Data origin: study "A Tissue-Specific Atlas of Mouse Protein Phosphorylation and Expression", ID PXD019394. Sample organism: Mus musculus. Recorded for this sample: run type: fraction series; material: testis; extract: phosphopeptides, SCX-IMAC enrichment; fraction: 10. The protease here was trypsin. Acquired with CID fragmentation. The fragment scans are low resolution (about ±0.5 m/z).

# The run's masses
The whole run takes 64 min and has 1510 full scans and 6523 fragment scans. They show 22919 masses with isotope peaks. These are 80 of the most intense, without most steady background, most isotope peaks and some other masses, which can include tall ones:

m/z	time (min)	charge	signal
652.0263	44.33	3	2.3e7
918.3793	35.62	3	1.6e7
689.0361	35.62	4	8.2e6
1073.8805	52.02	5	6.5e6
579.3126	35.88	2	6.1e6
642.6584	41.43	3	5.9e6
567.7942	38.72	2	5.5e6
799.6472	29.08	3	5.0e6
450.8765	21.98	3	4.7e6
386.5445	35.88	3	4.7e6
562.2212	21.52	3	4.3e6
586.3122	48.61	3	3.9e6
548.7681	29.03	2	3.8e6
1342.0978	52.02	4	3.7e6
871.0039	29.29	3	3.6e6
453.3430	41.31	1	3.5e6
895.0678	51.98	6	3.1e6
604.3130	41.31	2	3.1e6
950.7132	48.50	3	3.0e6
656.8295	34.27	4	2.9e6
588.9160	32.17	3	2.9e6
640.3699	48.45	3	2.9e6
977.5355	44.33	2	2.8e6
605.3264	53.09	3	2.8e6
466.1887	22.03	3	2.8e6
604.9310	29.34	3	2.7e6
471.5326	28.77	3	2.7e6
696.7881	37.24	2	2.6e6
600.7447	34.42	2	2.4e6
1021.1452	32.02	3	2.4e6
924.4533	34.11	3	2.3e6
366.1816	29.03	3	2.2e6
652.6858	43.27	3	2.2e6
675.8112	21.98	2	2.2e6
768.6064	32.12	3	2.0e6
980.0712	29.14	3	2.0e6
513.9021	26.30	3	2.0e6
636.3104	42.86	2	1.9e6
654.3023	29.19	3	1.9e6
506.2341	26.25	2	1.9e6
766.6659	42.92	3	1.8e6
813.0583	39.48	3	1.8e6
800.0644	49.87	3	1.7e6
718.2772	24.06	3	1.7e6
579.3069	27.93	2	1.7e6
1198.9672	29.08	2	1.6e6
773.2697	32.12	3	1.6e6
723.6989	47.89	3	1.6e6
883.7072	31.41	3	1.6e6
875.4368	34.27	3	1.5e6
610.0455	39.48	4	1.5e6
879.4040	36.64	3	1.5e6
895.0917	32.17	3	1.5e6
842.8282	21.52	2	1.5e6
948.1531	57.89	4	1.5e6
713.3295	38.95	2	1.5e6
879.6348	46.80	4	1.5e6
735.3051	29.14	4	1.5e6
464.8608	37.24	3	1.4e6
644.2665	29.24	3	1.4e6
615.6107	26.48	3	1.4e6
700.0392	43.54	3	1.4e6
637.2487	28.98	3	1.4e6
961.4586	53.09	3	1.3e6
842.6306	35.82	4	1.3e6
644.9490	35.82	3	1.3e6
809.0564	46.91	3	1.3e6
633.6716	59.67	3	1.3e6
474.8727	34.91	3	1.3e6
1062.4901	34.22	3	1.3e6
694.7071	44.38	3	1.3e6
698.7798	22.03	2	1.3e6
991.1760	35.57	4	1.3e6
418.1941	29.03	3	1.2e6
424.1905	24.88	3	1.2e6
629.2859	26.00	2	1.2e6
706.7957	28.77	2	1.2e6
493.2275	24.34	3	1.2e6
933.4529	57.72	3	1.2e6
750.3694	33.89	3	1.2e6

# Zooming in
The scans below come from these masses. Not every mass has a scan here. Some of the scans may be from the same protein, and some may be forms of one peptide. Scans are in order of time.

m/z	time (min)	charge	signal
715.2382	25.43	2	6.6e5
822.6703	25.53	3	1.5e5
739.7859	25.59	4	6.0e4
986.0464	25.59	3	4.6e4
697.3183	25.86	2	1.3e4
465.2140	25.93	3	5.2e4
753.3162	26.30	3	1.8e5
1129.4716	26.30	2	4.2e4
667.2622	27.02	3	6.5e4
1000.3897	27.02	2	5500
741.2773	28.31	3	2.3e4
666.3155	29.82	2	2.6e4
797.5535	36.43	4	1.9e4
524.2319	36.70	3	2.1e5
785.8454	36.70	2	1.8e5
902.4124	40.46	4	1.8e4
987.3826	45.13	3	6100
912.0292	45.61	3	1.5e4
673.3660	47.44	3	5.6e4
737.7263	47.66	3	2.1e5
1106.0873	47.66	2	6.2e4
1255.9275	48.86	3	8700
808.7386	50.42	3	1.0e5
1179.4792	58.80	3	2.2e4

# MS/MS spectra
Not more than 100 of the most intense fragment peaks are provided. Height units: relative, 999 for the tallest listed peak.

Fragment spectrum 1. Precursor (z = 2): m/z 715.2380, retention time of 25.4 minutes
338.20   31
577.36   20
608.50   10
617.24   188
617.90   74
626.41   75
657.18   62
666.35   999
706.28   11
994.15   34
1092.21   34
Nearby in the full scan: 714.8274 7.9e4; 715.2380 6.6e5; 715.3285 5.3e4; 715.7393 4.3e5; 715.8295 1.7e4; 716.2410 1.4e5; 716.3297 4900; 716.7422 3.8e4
Possible peptides: no peptide assigned

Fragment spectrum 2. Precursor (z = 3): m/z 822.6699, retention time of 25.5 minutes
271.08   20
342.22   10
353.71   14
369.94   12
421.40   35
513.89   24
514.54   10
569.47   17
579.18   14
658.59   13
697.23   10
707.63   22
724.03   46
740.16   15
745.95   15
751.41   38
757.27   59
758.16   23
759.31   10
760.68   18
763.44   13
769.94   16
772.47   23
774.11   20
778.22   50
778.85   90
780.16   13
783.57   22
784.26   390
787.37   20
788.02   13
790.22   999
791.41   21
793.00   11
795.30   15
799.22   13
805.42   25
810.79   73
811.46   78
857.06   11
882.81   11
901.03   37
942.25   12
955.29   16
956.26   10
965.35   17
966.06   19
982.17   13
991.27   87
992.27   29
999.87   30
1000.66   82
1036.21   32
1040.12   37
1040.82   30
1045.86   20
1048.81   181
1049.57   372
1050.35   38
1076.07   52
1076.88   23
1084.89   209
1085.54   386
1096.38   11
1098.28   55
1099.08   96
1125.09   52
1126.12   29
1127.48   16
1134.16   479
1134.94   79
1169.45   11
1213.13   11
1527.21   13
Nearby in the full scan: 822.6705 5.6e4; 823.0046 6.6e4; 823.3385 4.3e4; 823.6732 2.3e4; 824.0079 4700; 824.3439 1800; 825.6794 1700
Possible peptides:
1. AQAVS[+79.9663]EEEEEEEGQSSS[+79.9663]PKKK [75%]
2. AQAVS[+79.9663]EEEEEEEGQSS[+79.9663]SPKKK [10%]
3. AQAVS[+79.9663]EEEEEEEGQS[+79.9663]SSPKKK [10%]
The site of the modification is ambiguous.
Peak identities for the leading candidate:
421.40: y7^2
513.89: y9^2
707.63: y12^2
778.22: b7-NH3
790.22: prec-H3PO4^3
901.03: y15^2
999.87: y17-H3PO4^2
1036.21: b9-NH3
1040.12: y17-H2O^2
1048.81: y17^2
1084.89: y19-H3PO4^2
1125.09: y19-H2O^2
1134.16: y19^2

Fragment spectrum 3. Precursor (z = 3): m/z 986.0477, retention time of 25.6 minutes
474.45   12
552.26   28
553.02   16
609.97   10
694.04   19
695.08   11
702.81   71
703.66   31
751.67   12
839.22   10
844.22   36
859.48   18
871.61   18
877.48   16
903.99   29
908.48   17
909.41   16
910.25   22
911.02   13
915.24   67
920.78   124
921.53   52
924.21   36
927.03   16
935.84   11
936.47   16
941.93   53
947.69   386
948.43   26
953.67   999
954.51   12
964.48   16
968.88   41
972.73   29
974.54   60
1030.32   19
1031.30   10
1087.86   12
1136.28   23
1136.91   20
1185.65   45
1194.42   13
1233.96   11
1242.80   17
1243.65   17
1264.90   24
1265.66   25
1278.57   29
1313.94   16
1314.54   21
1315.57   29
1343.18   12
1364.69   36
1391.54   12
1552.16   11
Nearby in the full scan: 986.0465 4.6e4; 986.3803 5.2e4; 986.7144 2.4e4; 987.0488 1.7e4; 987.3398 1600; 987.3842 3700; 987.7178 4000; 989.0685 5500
Possible peptides:
1. NNTAADT[+79.9663]EDEES[+79.9663]DGEDRGGGTSGSLRR [95%]
Peak identities:
552.26: y11^2
702.81: y14^2
910.25: y25^3
924.21: y18-H3PO4^2
947.69: y10
953.67: prec-H3PO4^3
1185.65: y21^2
1278.57: y23^2
1315.57: y25-H3PO4^2
1364.69: y25^2

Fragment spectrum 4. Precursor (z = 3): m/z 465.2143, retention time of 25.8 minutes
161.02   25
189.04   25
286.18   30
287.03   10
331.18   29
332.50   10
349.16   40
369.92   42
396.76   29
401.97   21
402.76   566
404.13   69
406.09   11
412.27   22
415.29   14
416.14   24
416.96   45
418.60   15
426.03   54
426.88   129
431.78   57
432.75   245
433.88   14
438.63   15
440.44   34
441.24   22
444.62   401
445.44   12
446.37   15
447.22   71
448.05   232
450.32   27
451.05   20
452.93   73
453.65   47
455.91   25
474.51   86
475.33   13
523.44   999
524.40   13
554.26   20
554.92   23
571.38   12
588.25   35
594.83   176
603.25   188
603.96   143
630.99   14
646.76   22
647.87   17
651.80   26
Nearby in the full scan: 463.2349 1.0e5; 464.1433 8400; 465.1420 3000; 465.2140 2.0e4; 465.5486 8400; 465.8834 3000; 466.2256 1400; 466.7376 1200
Possible peptides:
1. TSC[+57.0215]PPLS[+79.9663]PGKGGR [99%]
Peak identities:
189.04: b2
286.18: y6^2
331.18: b3-H2O
349.16: b3
402.76: y11^3
432.75: prec-H3PO4^3
440.44: b9-H3PO4^2
474.51: y5 or y10-H3PO4^2
523.44: y10^2
603.25: y11^2

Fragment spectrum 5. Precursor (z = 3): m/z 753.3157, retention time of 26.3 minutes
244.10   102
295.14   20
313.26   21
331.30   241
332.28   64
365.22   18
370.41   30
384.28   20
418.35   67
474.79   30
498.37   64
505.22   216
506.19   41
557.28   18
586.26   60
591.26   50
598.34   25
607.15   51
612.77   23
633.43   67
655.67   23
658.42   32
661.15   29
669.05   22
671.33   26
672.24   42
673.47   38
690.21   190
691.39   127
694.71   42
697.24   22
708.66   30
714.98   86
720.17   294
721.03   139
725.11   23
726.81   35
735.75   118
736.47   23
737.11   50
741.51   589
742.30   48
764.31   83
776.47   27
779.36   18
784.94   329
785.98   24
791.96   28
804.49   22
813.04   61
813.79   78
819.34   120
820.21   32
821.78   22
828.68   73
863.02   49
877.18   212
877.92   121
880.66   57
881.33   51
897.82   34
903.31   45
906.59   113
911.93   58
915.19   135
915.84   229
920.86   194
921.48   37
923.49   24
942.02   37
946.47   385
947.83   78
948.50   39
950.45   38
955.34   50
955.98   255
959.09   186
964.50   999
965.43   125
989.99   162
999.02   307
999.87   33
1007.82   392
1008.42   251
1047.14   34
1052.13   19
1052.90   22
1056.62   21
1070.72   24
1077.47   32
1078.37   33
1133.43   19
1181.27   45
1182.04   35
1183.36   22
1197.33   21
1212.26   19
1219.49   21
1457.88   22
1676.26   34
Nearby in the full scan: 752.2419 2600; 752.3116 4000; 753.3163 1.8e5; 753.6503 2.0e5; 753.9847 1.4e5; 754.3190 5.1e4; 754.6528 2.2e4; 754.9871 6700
Possible peptides:
1. KAQAVS[+79.9663]EEEEEEEGQSSSPK [99%]
Peak identities:
244.10: y2
331.30: y3
418.35: y4
498.37: b5
505.22: y5
506.19: y5 M+1
591.26: b10^2
633.43: y6
671.33: b12-H3PO4^2
690.21: y7
720.17: b12^2
735.75: b13-H3PO4^2
764.31: b14-H3PO4^2
784.94: b13^2
819.34: y8
820.21: y8 M+1
877.18: b15^2
915.84: b17-H3PO4^2
920.86: b16^2
923.49: b8
948.50: y9
959.09: b18-H3PO4^2
964.50: b17^2
999.02: b18-H2O^2
1007.82: b18^2
1077.47: y10

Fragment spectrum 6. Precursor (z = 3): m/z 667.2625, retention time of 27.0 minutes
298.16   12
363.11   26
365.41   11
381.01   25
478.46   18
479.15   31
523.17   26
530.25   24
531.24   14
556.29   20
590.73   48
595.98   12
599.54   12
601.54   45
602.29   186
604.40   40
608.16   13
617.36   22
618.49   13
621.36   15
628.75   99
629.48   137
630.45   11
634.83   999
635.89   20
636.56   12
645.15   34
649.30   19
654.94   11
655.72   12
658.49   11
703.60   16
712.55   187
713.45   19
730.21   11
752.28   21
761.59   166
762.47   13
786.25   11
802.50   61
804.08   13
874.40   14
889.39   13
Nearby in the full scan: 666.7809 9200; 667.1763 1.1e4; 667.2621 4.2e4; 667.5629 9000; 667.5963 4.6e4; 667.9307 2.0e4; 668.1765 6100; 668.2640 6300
Possible peptides:
1. HC[+57.0215]T[+79.9663]PS[+79.9663]PDRSPELSSNR [90%]
Peak identities:
381.01: b3-H3PO4
479.15: b3
523.17: y9^2
556.29: b8^2
590.73: b9-H2O^2
629.48: y11^2
634.83: prec-H3PO4^3
645.15: b5-H3PO4
712.55: y13-H3PO4^2 or b11^2
752.28: y13-H2O^2
761.59: y13^2
802.50: y7

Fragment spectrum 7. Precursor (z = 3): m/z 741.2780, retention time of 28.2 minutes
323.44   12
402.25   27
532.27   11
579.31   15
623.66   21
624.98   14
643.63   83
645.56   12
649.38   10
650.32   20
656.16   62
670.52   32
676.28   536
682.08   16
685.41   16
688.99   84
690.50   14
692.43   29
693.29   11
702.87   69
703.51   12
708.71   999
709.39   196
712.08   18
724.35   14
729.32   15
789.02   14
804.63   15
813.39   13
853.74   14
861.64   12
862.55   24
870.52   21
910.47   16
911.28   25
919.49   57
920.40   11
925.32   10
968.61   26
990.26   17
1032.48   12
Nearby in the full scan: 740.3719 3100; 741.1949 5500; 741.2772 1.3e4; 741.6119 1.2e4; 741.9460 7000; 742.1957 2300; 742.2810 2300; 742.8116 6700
Possible peptides:
1. SAKDS[+79.9663]AS[+79.9663]S[+79.9663]EEETDLEKQK [70%]
2. S[+79.9663]AKDS[+79.9663]ASS[+79.9663]EEETDLEKQK [10%]
3. S[+79.9663]AKDS[+79.9663]AS[+79.9663]SEEETDLEKQK [5%]
The site of the modification is ambiguous.
Peak identities for the leading candidate:
402.25: b4
656.16: y16-H3PO4^3
688.99: y16^3
708.71: prec-H3PO4^3
709.39: b7-H3PO4
911.28: y14^2
919.49: y15-H3PO4^2
968.61: y15^2

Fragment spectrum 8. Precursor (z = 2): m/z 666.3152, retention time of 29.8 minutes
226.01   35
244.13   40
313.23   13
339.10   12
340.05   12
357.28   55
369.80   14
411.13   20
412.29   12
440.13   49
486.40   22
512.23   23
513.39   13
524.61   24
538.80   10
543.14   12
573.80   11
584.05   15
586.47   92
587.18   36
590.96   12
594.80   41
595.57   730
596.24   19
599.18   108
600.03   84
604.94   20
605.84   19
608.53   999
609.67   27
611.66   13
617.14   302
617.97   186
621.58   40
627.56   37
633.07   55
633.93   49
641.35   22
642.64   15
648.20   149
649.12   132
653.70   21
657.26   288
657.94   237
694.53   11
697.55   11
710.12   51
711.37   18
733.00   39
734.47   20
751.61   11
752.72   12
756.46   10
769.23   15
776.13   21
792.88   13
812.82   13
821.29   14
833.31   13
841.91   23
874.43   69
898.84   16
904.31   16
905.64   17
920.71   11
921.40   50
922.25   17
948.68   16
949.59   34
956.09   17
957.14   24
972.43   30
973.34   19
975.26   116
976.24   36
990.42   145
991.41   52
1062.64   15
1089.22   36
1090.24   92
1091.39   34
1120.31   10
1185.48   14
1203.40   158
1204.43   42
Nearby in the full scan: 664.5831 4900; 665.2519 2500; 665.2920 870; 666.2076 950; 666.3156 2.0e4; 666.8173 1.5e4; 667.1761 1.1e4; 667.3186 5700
Possible peptides:
1. KLDTFQSTS[+79.9663]PK [99%]
Peak identities:
226.01: y2-H2O
244.13: y2
357.28: b3
440.13: b4-H2O
512.23: y4
587.18: b5-H2O
599.18: y5
617.14: prec-H3PO4^2
657.26: prec-H2O^2
710.12: y6-NH3
874.43: y7
921.40: b8
922.25: b8 M+1
975.26: y8
976.24: y8 M+1
990.42: b9-H3PO4
991.41: b9-H3PO4 M+1
1090.24: y9
1091.39: y9 M+1
1203.40: y10
1204.43: y10 M+1

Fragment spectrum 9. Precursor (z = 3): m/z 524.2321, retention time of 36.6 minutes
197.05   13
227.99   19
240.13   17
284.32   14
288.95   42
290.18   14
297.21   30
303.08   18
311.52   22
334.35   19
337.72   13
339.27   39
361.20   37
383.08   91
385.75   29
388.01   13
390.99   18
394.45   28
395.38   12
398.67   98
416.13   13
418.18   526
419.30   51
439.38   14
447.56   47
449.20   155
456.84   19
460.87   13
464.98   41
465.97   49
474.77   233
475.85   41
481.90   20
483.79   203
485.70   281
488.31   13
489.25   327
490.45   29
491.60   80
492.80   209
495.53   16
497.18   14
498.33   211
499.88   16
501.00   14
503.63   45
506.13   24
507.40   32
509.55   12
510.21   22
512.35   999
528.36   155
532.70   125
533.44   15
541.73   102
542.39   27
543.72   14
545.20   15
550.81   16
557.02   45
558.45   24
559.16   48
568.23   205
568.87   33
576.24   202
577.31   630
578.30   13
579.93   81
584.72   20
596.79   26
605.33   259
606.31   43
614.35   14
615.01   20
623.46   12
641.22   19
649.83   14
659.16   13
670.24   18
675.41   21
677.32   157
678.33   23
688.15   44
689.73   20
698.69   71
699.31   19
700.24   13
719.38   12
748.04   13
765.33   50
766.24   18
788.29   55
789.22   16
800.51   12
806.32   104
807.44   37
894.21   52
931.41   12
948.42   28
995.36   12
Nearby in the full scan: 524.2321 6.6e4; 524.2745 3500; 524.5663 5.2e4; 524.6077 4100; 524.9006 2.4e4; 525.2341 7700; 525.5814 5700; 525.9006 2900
Possible peptides:
1. RAS[+79.9663]PLC[+57.0215]ETSAGWR [99%]
Peak identities:
297.21: b3-H3PO4
339.27: y6^2
361.20: y2
383.08: b6^2
398.67: b7-H3PO4^2
418.18: y3
419.30: y3 M+1
447.56: b7^2
449.20: b8-H3PO4^2
474.77: y8-H2O^2
483.79: y8^2
489.25: y4
490.45: y4 M+1
492.80: b9-H3PO4^2
498.33: b8^2
528.36: b10-H3PO4^2
532.70: b9-H2O^2
541.73: b9^2
557.02: b11-H3PO4^2
568.23: b10-H2O^2
576.24: y5
577.31: b10^2
579.93: y10-H2O^2
605.33: b5
606.31: b5 M+1
677.32: y6
678.33: y6 M+1
765.33: b6
766.24: b6 M+1
788.29: y7-H2O
789.22: y7-H2O M+1
806.32: y7
807.44: y7 M+1

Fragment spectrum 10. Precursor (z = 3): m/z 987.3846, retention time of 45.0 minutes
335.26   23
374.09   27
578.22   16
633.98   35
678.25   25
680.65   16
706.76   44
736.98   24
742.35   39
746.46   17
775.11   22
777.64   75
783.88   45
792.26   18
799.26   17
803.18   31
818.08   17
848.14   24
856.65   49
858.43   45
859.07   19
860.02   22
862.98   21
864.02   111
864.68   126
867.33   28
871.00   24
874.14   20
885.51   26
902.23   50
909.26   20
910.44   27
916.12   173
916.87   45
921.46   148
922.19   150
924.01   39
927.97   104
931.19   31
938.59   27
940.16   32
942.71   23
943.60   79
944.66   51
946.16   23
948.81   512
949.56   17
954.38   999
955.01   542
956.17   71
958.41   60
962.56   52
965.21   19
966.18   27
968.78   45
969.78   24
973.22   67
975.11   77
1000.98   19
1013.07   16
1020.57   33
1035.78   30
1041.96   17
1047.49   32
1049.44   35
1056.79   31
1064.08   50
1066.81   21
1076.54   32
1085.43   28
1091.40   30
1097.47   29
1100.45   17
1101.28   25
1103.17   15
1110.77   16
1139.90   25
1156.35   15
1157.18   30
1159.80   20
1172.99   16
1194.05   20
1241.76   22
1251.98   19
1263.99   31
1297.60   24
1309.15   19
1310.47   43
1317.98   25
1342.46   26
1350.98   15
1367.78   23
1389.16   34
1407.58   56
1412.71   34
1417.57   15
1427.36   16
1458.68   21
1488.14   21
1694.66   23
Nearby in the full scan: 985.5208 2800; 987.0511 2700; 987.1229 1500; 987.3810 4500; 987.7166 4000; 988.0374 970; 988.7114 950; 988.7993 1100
Possible peptides: unidentified

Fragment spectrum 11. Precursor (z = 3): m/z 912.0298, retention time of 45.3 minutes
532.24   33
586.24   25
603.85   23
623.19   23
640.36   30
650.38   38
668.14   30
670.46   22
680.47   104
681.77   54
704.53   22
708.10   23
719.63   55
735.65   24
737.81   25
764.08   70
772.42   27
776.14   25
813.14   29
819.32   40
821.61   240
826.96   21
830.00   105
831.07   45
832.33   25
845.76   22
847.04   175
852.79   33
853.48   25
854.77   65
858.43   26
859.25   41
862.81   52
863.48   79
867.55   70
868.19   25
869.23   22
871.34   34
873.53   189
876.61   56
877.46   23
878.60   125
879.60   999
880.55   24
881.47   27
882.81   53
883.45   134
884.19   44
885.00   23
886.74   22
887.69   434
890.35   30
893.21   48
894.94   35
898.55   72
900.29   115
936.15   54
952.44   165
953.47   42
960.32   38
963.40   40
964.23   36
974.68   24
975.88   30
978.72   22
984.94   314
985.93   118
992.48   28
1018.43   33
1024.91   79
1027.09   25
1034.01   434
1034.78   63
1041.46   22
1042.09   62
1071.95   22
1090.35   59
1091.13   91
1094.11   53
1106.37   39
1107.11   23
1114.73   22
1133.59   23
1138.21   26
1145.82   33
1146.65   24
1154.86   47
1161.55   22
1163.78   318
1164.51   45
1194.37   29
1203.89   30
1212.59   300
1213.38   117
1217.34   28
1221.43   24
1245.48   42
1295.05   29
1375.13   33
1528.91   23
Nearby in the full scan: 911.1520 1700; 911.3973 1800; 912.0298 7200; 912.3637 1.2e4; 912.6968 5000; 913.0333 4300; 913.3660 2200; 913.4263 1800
Possible peptides:
1. FYDEIYFDS[+79.9663]DS[+79.9663]EDEDKTVTKK [80%]
2. FYDEIYFDS[+79.9663]DSEDEDKTVT[+79.9663]KK [10%]
3. FYDEIYFDS[+79.9663]DSEDEDKT[+79.9663]VTKK [5%]
The site of the modification is ambiguous.
Peak identities for the leading candidate:
680.47: y11^2
704.53: y6
821.61: y13^2
830.00: y14-H3PO4^2
878.60: y14^2
879.60: prec-H3PO4^3
952.44: y15^2
984.94: y16-H3PO4^2
1034.01: y16^2
1163.78: y19-H3PO4^2
1212.59: y19^2

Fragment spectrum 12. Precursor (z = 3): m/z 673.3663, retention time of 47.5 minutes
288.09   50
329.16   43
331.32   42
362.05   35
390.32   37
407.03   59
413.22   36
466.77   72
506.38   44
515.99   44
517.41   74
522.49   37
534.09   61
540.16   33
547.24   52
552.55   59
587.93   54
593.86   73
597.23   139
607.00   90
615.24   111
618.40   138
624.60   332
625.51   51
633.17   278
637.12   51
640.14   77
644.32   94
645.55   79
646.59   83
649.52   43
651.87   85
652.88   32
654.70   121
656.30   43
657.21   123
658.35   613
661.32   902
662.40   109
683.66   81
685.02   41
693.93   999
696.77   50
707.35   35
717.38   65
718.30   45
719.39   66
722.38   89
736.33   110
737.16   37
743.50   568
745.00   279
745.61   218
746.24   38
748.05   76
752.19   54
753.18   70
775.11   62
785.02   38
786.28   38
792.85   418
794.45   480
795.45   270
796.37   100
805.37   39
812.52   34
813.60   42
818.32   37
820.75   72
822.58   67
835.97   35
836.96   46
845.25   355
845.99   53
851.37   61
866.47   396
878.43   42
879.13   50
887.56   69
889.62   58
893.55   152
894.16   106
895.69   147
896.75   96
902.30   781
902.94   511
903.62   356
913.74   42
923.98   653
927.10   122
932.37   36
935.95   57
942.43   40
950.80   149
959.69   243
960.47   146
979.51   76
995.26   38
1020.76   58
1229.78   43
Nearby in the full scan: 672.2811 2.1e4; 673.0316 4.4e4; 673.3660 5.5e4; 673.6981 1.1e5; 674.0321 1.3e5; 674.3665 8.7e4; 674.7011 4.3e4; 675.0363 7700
Possible peptides:
1. VNDTVQISLDSGKITDAIK selected as M+1 [99%]
Peak identities:
329.16: b3
331.32: y3
466.77: y9^2
547.24: y5
615.24: b12^2 or y12-H2O^2
624.60: y12^2
657.21: b6
745.00: y14^2
794.45: y15^2
845.25: y16^2
893.55: y17-H2O^2
902.30: y17^2
927.10: b18-H2O^2
959.69: y18^2

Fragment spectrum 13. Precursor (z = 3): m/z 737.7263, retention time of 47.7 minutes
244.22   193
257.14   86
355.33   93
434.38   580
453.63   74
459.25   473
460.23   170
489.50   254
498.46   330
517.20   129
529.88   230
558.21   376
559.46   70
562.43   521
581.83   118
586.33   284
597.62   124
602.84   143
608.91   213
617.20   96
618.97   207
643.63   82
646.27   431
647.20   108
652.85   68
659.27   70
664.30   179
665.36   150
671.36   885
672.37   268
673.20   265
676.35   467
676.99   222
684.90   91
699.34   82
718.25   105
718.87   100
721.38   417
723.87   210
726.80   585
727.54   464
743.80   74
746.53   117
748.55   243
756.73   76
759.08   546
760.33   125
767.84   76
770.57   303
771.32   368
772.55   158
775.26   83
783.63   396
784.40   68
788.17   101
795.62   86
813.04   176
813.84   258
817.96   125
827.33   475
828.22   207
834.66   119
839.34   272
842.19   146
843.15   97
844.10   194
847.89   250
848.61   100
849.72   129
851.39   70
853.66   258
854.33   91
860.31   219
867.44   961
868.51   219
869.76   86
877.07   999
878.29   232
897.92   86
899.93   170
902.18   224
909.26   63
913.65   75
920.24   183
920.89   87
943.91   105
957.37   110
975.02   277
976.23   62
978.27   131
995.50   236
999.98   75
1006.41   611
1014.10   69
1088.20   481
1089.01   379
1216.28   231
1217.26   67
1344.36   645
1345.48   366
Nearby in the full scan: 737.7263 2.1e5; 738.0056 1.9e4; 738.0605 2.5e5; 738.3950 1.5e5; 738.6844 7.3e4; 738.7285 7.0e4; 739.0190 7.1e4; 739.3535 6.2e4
Possible peptides:
1. [-17.0265]-QYNQEITDLKQPVLVSQPK [99%]
Peak identities:
244.22: y2
434.38: y8^2
459.25: y4
460.23: y4 M+1
498.46: y9^2
517.20: b4
558.21: y5
562.43: y10^2
608.91: b10^2
618.97: y11^2
646.27: b5 or y17^3
671.36: y6
672.37: y6 M+1
676.35: y12^2
721.38: b12^2
726.80: y13^2
759.08: b6
770.57: y7
771.32: b13^2
783.63: y14^2
827.33: b14^2
842.19: b7-H2O
843.15: b7-H2O M+1
847.89: y15^2
860.31: b7
867.44: y8
868.51: y8 M+1
877.07: b15^2
920.24: b16^2
957.37: b8-H2O
995.50: y9
1088.20: b9
1089.01: b9 M+1
1344.36: b11
1345.48: b11 M+1

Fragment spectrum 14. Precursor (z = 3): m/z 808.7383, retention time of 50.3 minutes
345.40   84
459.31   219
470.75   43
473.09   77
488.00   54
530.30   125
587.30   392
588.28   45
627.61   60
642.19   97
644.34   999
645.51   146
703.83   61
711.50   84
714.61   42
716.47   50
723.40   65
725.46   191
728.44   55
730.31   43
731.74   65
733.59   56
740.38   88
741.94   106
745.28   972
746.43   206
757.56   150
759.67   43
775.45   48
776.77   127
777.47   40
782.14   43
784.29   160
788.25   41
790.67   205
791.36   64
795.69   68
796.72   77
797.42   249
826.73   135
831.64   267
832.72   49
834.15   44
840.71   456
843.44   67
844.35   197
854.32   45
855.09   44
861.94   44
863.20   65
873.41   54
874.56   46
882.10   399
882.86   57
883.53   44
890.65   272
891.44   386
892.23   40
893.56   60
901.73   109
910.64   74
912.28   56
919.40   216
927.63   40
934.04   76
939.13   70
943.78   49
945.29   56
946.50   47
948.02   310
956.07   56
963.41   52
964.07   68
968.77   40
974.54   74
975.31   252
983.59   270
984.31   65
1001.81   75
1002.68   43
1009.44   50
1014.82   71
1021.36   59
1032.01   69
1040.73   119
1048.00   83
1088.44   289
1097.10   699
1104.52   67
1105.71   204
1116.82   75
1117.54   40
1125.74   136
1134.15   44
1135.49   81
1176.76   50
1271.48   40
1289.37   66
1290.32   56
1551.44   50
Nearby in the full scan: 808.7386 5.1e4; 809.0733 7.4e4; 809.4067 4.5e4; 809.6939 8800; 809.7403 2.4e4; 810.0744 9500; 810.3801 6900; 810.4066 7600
Possible peptides:
1. ITDAIKFDTGNLC[+57.0215]MVTGGANLGR [99%]
Peak identities:
345.40: y3
459.31: y4
530.30: y5
587.30: y6
588.28: y6 M+1
642.19: b6
644.34: y7
725.46: b13^2
745.28: y8
746.43: y8 M+1
790.67: b14^2
831.64: b15-H2O^2
840.71: b15^2
844.35: y9
882.10: b16-H2O^2
890.65: b16^2
919.40: b17^2
948.02: b18^2
956.07: y18^2
975.31: y10
983.59: b19^2
1040.73: b20^2
1048.00: y20^2
1088.44: b21-NH3^2 or b21-H2O^2
1097.10: b21^2
1105.71: y21^2
1125.74: b22^2
1135.49: y11

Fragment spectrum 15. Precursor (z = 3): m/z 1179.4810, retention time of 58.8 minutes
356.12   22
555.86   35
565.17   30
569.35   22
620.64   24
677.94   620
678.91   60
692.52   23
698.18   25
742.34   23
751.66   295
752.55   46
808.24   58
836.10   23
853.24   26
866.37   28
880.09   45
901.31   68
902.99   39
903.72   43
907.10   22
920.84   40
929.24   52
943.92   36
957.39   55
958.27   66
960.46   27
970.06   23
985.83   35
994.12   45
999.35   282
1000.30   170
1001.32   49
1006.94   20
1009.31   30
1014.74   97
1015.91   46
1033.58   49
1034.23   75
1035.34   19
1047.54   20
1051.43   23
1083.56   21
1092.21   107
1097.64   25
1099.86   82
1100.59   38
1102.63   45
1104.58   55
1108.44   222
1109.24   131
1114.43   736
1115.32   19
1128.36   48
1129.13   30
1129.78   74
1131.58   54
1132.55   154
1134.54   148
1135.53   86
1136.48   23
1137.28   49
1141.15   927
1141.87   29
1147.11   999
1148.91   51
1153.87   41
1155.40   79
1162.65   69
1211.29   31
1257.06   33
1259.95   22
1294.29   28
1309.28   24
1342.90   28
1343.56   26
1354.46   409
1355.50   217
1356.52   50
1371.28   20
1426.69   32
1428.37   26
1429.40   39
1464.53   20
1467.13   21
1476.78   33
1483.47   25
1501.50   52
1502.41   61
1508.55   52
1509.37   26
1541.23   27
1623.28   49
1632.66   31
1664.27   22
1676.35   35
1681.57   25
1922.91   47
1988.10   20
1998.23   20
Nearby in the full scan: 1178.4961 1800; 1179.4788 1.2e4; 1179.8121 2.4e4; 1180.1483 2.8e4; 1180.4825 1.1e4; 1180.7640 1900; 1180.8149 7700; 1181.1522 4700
Possible peptides:
1. GKGNVETS[+79.9663]S[+79.9663]EDEDDLADLFPEEPGFEHAWR [50%]
2. GKGNVET[+79.9663]SS[+79.9663]EDEDDLADLFPEEPGFEHAWR [35%]
3. GKGNVET[+79.9663]S[+79.9663]SEDEDDLADLFPEEPGFEHAWR [15%]
The site of the modification is ambiguous.
Peak identities for the leading candidate:
569.35: y4
677.94: y11^2
751.66: y12^2
853.24: b8
999.35: y8
1000.30: y8 M+1
1014.74: y17^2
1051.43: b10-H3PO4
1092.21: b19^2
1137.28: y19^2
1147.11: prec-H3PO4^3
1354.46: y11
1355.50: y11 M+1
1371.28: b25-H3PO4^2
1476.78: y24^2
1508.55: b13
1509.37: b13 M+1
1541.23: y25^2
1632.66: b29-H3PO4^2
1676.35: y28^2

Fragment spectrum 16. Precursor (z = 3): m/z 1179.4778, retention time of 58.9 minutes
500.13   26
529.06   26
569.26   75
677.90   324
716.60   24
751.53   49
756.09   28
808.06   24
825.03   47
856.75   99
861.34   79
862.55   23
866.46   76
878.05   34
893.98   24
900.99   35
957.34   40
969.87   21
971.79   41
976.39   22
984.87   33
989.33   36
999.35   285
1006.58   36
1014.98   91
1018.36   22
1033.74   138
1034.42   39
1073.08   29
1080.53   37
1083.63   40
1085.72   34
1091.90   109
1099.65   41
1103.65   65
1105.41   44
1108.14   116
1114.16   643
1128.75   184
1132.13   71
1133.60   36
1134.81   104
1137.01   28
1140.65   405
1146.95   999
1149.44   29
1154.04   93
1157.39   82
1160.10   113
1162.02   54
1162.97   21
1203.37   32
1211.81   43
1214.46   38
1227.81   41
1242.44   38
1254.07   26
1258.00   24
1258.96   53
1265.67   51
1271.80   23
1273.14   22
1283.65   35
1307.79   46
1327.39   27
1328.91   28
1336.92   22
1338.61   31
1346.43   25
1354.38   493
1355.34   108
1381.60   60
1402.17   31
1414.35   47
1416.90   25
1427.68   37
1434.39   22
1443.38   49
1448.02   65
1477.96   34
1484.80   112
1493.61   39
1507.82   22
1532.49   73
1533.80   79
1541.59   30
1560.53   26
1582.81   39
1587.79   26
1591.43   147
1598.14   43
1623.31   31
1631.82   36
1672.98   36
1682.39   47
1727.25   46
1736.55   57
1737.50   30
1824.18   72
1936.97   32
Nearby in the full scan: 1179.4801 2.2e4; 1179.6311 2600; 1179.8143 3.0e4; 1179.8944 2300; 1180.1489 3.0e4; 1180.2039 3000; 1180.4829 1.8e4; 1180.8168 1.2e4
Possible peptides:
1. GKGNVET[+79.9663]SS[+79.9663]EDEDDLADLFPEEPGFEHAWR [35%]
2. GKGNVET[+79.9663]S[+79.9663]SEDEDDLADLFPEEPGFEHAWR [35%]
3. GKGNVETS[+79.9663]S[+79.9663]EDEDDLADLFPEEPGFEHAWR [25%]
The site of the modification is ambiguous.
Peak identities for the leading candidate:
569.26: y4
677.90: y11^2
900.99: y15^2
999.35: y8
1014.98: y17^2
1018.36: b18^2
1091.90: b19^2
1128.75: y9 or y19-NH3^2
1137.01: y19^2
1140.65: b20^2
1146.95: prec-H3PO4^3
1149.44: b10
1258.96: y21^2
1346.43: b24^2
1354.38: y11
1355.34: y11 M+1
1427.68: y24-H3PO4^2
1484.80: b26^2
1623.31: b14
1736.55: b15
1737.50: b15 M+1

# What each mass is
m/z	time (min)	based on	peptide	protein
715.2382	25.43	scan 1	unknown	-
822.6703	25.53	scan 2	AQAVS[+79.9663]EEEEEEEGQSSS[+79.9663]PKKK (site uncertain)	Ddx24
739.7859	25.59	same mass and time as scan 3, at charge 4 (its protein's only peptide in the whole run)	NNTAADT[+79.9663]EDEES[+79.9663]DGEDRGGGTSGSLRR	Nipbl (rests on one peptide)
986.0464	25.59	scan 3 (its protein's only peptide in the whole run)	NNTAADT[+79.9663]EDEES[+79.9663]DGEDRGGGTSGSLRR	Nipbl (rests on one peptide)
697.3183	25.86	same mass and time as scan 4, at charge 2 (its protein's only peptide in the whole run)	TSC[+57.0215]PPLS[+79.9663]PGKGGR	Kctd19 (rests on one peptide)
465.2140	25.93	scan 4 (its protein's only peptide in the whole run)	TSC[+57.0215]PPLS[+79.9663]PGKGGR	Kctd19 (rests on one peptide)
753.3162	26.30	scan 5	KAQAVS[+79.9663]EEEEEEEGQSSSPK	Ddx24
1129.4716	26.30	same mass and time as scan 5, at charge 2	KAQAVS[+79.9663]EEEEEEEGQSSSPK	Ddx24
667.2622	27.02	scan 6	HC[+57.0215]T[+79.9663]PS[+79.9663]PDRSPELSSNR	Rbm15
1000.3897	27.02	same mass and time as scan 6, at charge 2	HC[+57.0215]T[+79.9663]PS[+79.9663]PDRSPELSSNR	Rbm15
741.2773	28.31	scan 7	SAKDS[+79.9663]AS[+79.9663]S[+79.9663]EEETDLEKQK (site uncertain)	Esf1
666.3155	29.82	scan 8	KLDTFQSTS[+79.9663]PK	Ddx24
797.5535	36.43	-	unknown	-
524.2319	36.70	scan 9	RAS[+79.9663]PLC[+57.0215]ETSAGWR	Rbm15
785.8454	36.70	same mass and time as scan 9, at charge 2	RAS[+79.9663]PLC[+57.0215]ETSAGWR	Rbm15
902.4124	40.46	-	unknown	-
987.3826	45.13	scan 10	unknown	-
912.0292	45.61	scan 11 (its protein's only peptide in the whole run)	FYDEIYFDS[+79.9663]DS[+79.9663]EDEDKTVTKK (site uncertain)	Eapp (rests on one peptide)
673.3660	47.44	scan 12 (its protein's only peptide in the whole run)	VNDTVQISLDSGKITDAIK selected as M+1	Rps4l (rests on one peptide)
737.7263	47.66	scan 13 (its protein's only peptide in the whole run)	[-17.0265]-QYNQEITDLKQPVLVSQPK	Piwil1 (rests on one peptide)
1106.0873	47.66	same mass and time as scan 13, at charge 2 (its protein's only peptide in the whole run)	[-17.0265]-QYNQEITDLKQPVLVSQPK	Piwil1 (rests on one peptide)
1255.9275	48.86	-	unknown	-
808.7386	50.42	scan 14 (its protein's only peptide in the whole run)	ITDAIKFDTGNLC[+57.0215]MVTGGANLGR	Rps4l (rests on one peptide)
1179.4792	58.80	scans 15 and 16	GKGNVETS[+79.9663]S[+79.9663]EDEDDLADLFPEEPGFEHAWR (site uncertain)	Esf1

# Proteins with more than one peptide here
- Scans 2, 5 and 8: 3 peptides of ATP-dependent RNA helicase DDX24 (Ddx24, Q9ESV0). These scans cover residues 75-96 and 162-172 of its 857 residues.
- Scans 6 and 9: 2 peptides of RNA-binding protein 15 (Rbm15, Q0VBL3). These scans cover residues 18-30 and 666-681 of its 962 residues.
- Scans 7, 15 and 16: 2 peptides of ESF1 homolog (Esf1, Q3V1V3). These scans cover residues 299-328 and 682-699 of its 845 residues.
- Scans 12 and 14: 2 peptides of 40S ribosomal protein S4 (Rps4l, Q3V1Z5). These scans cover residues 156-191 of its 262 residues.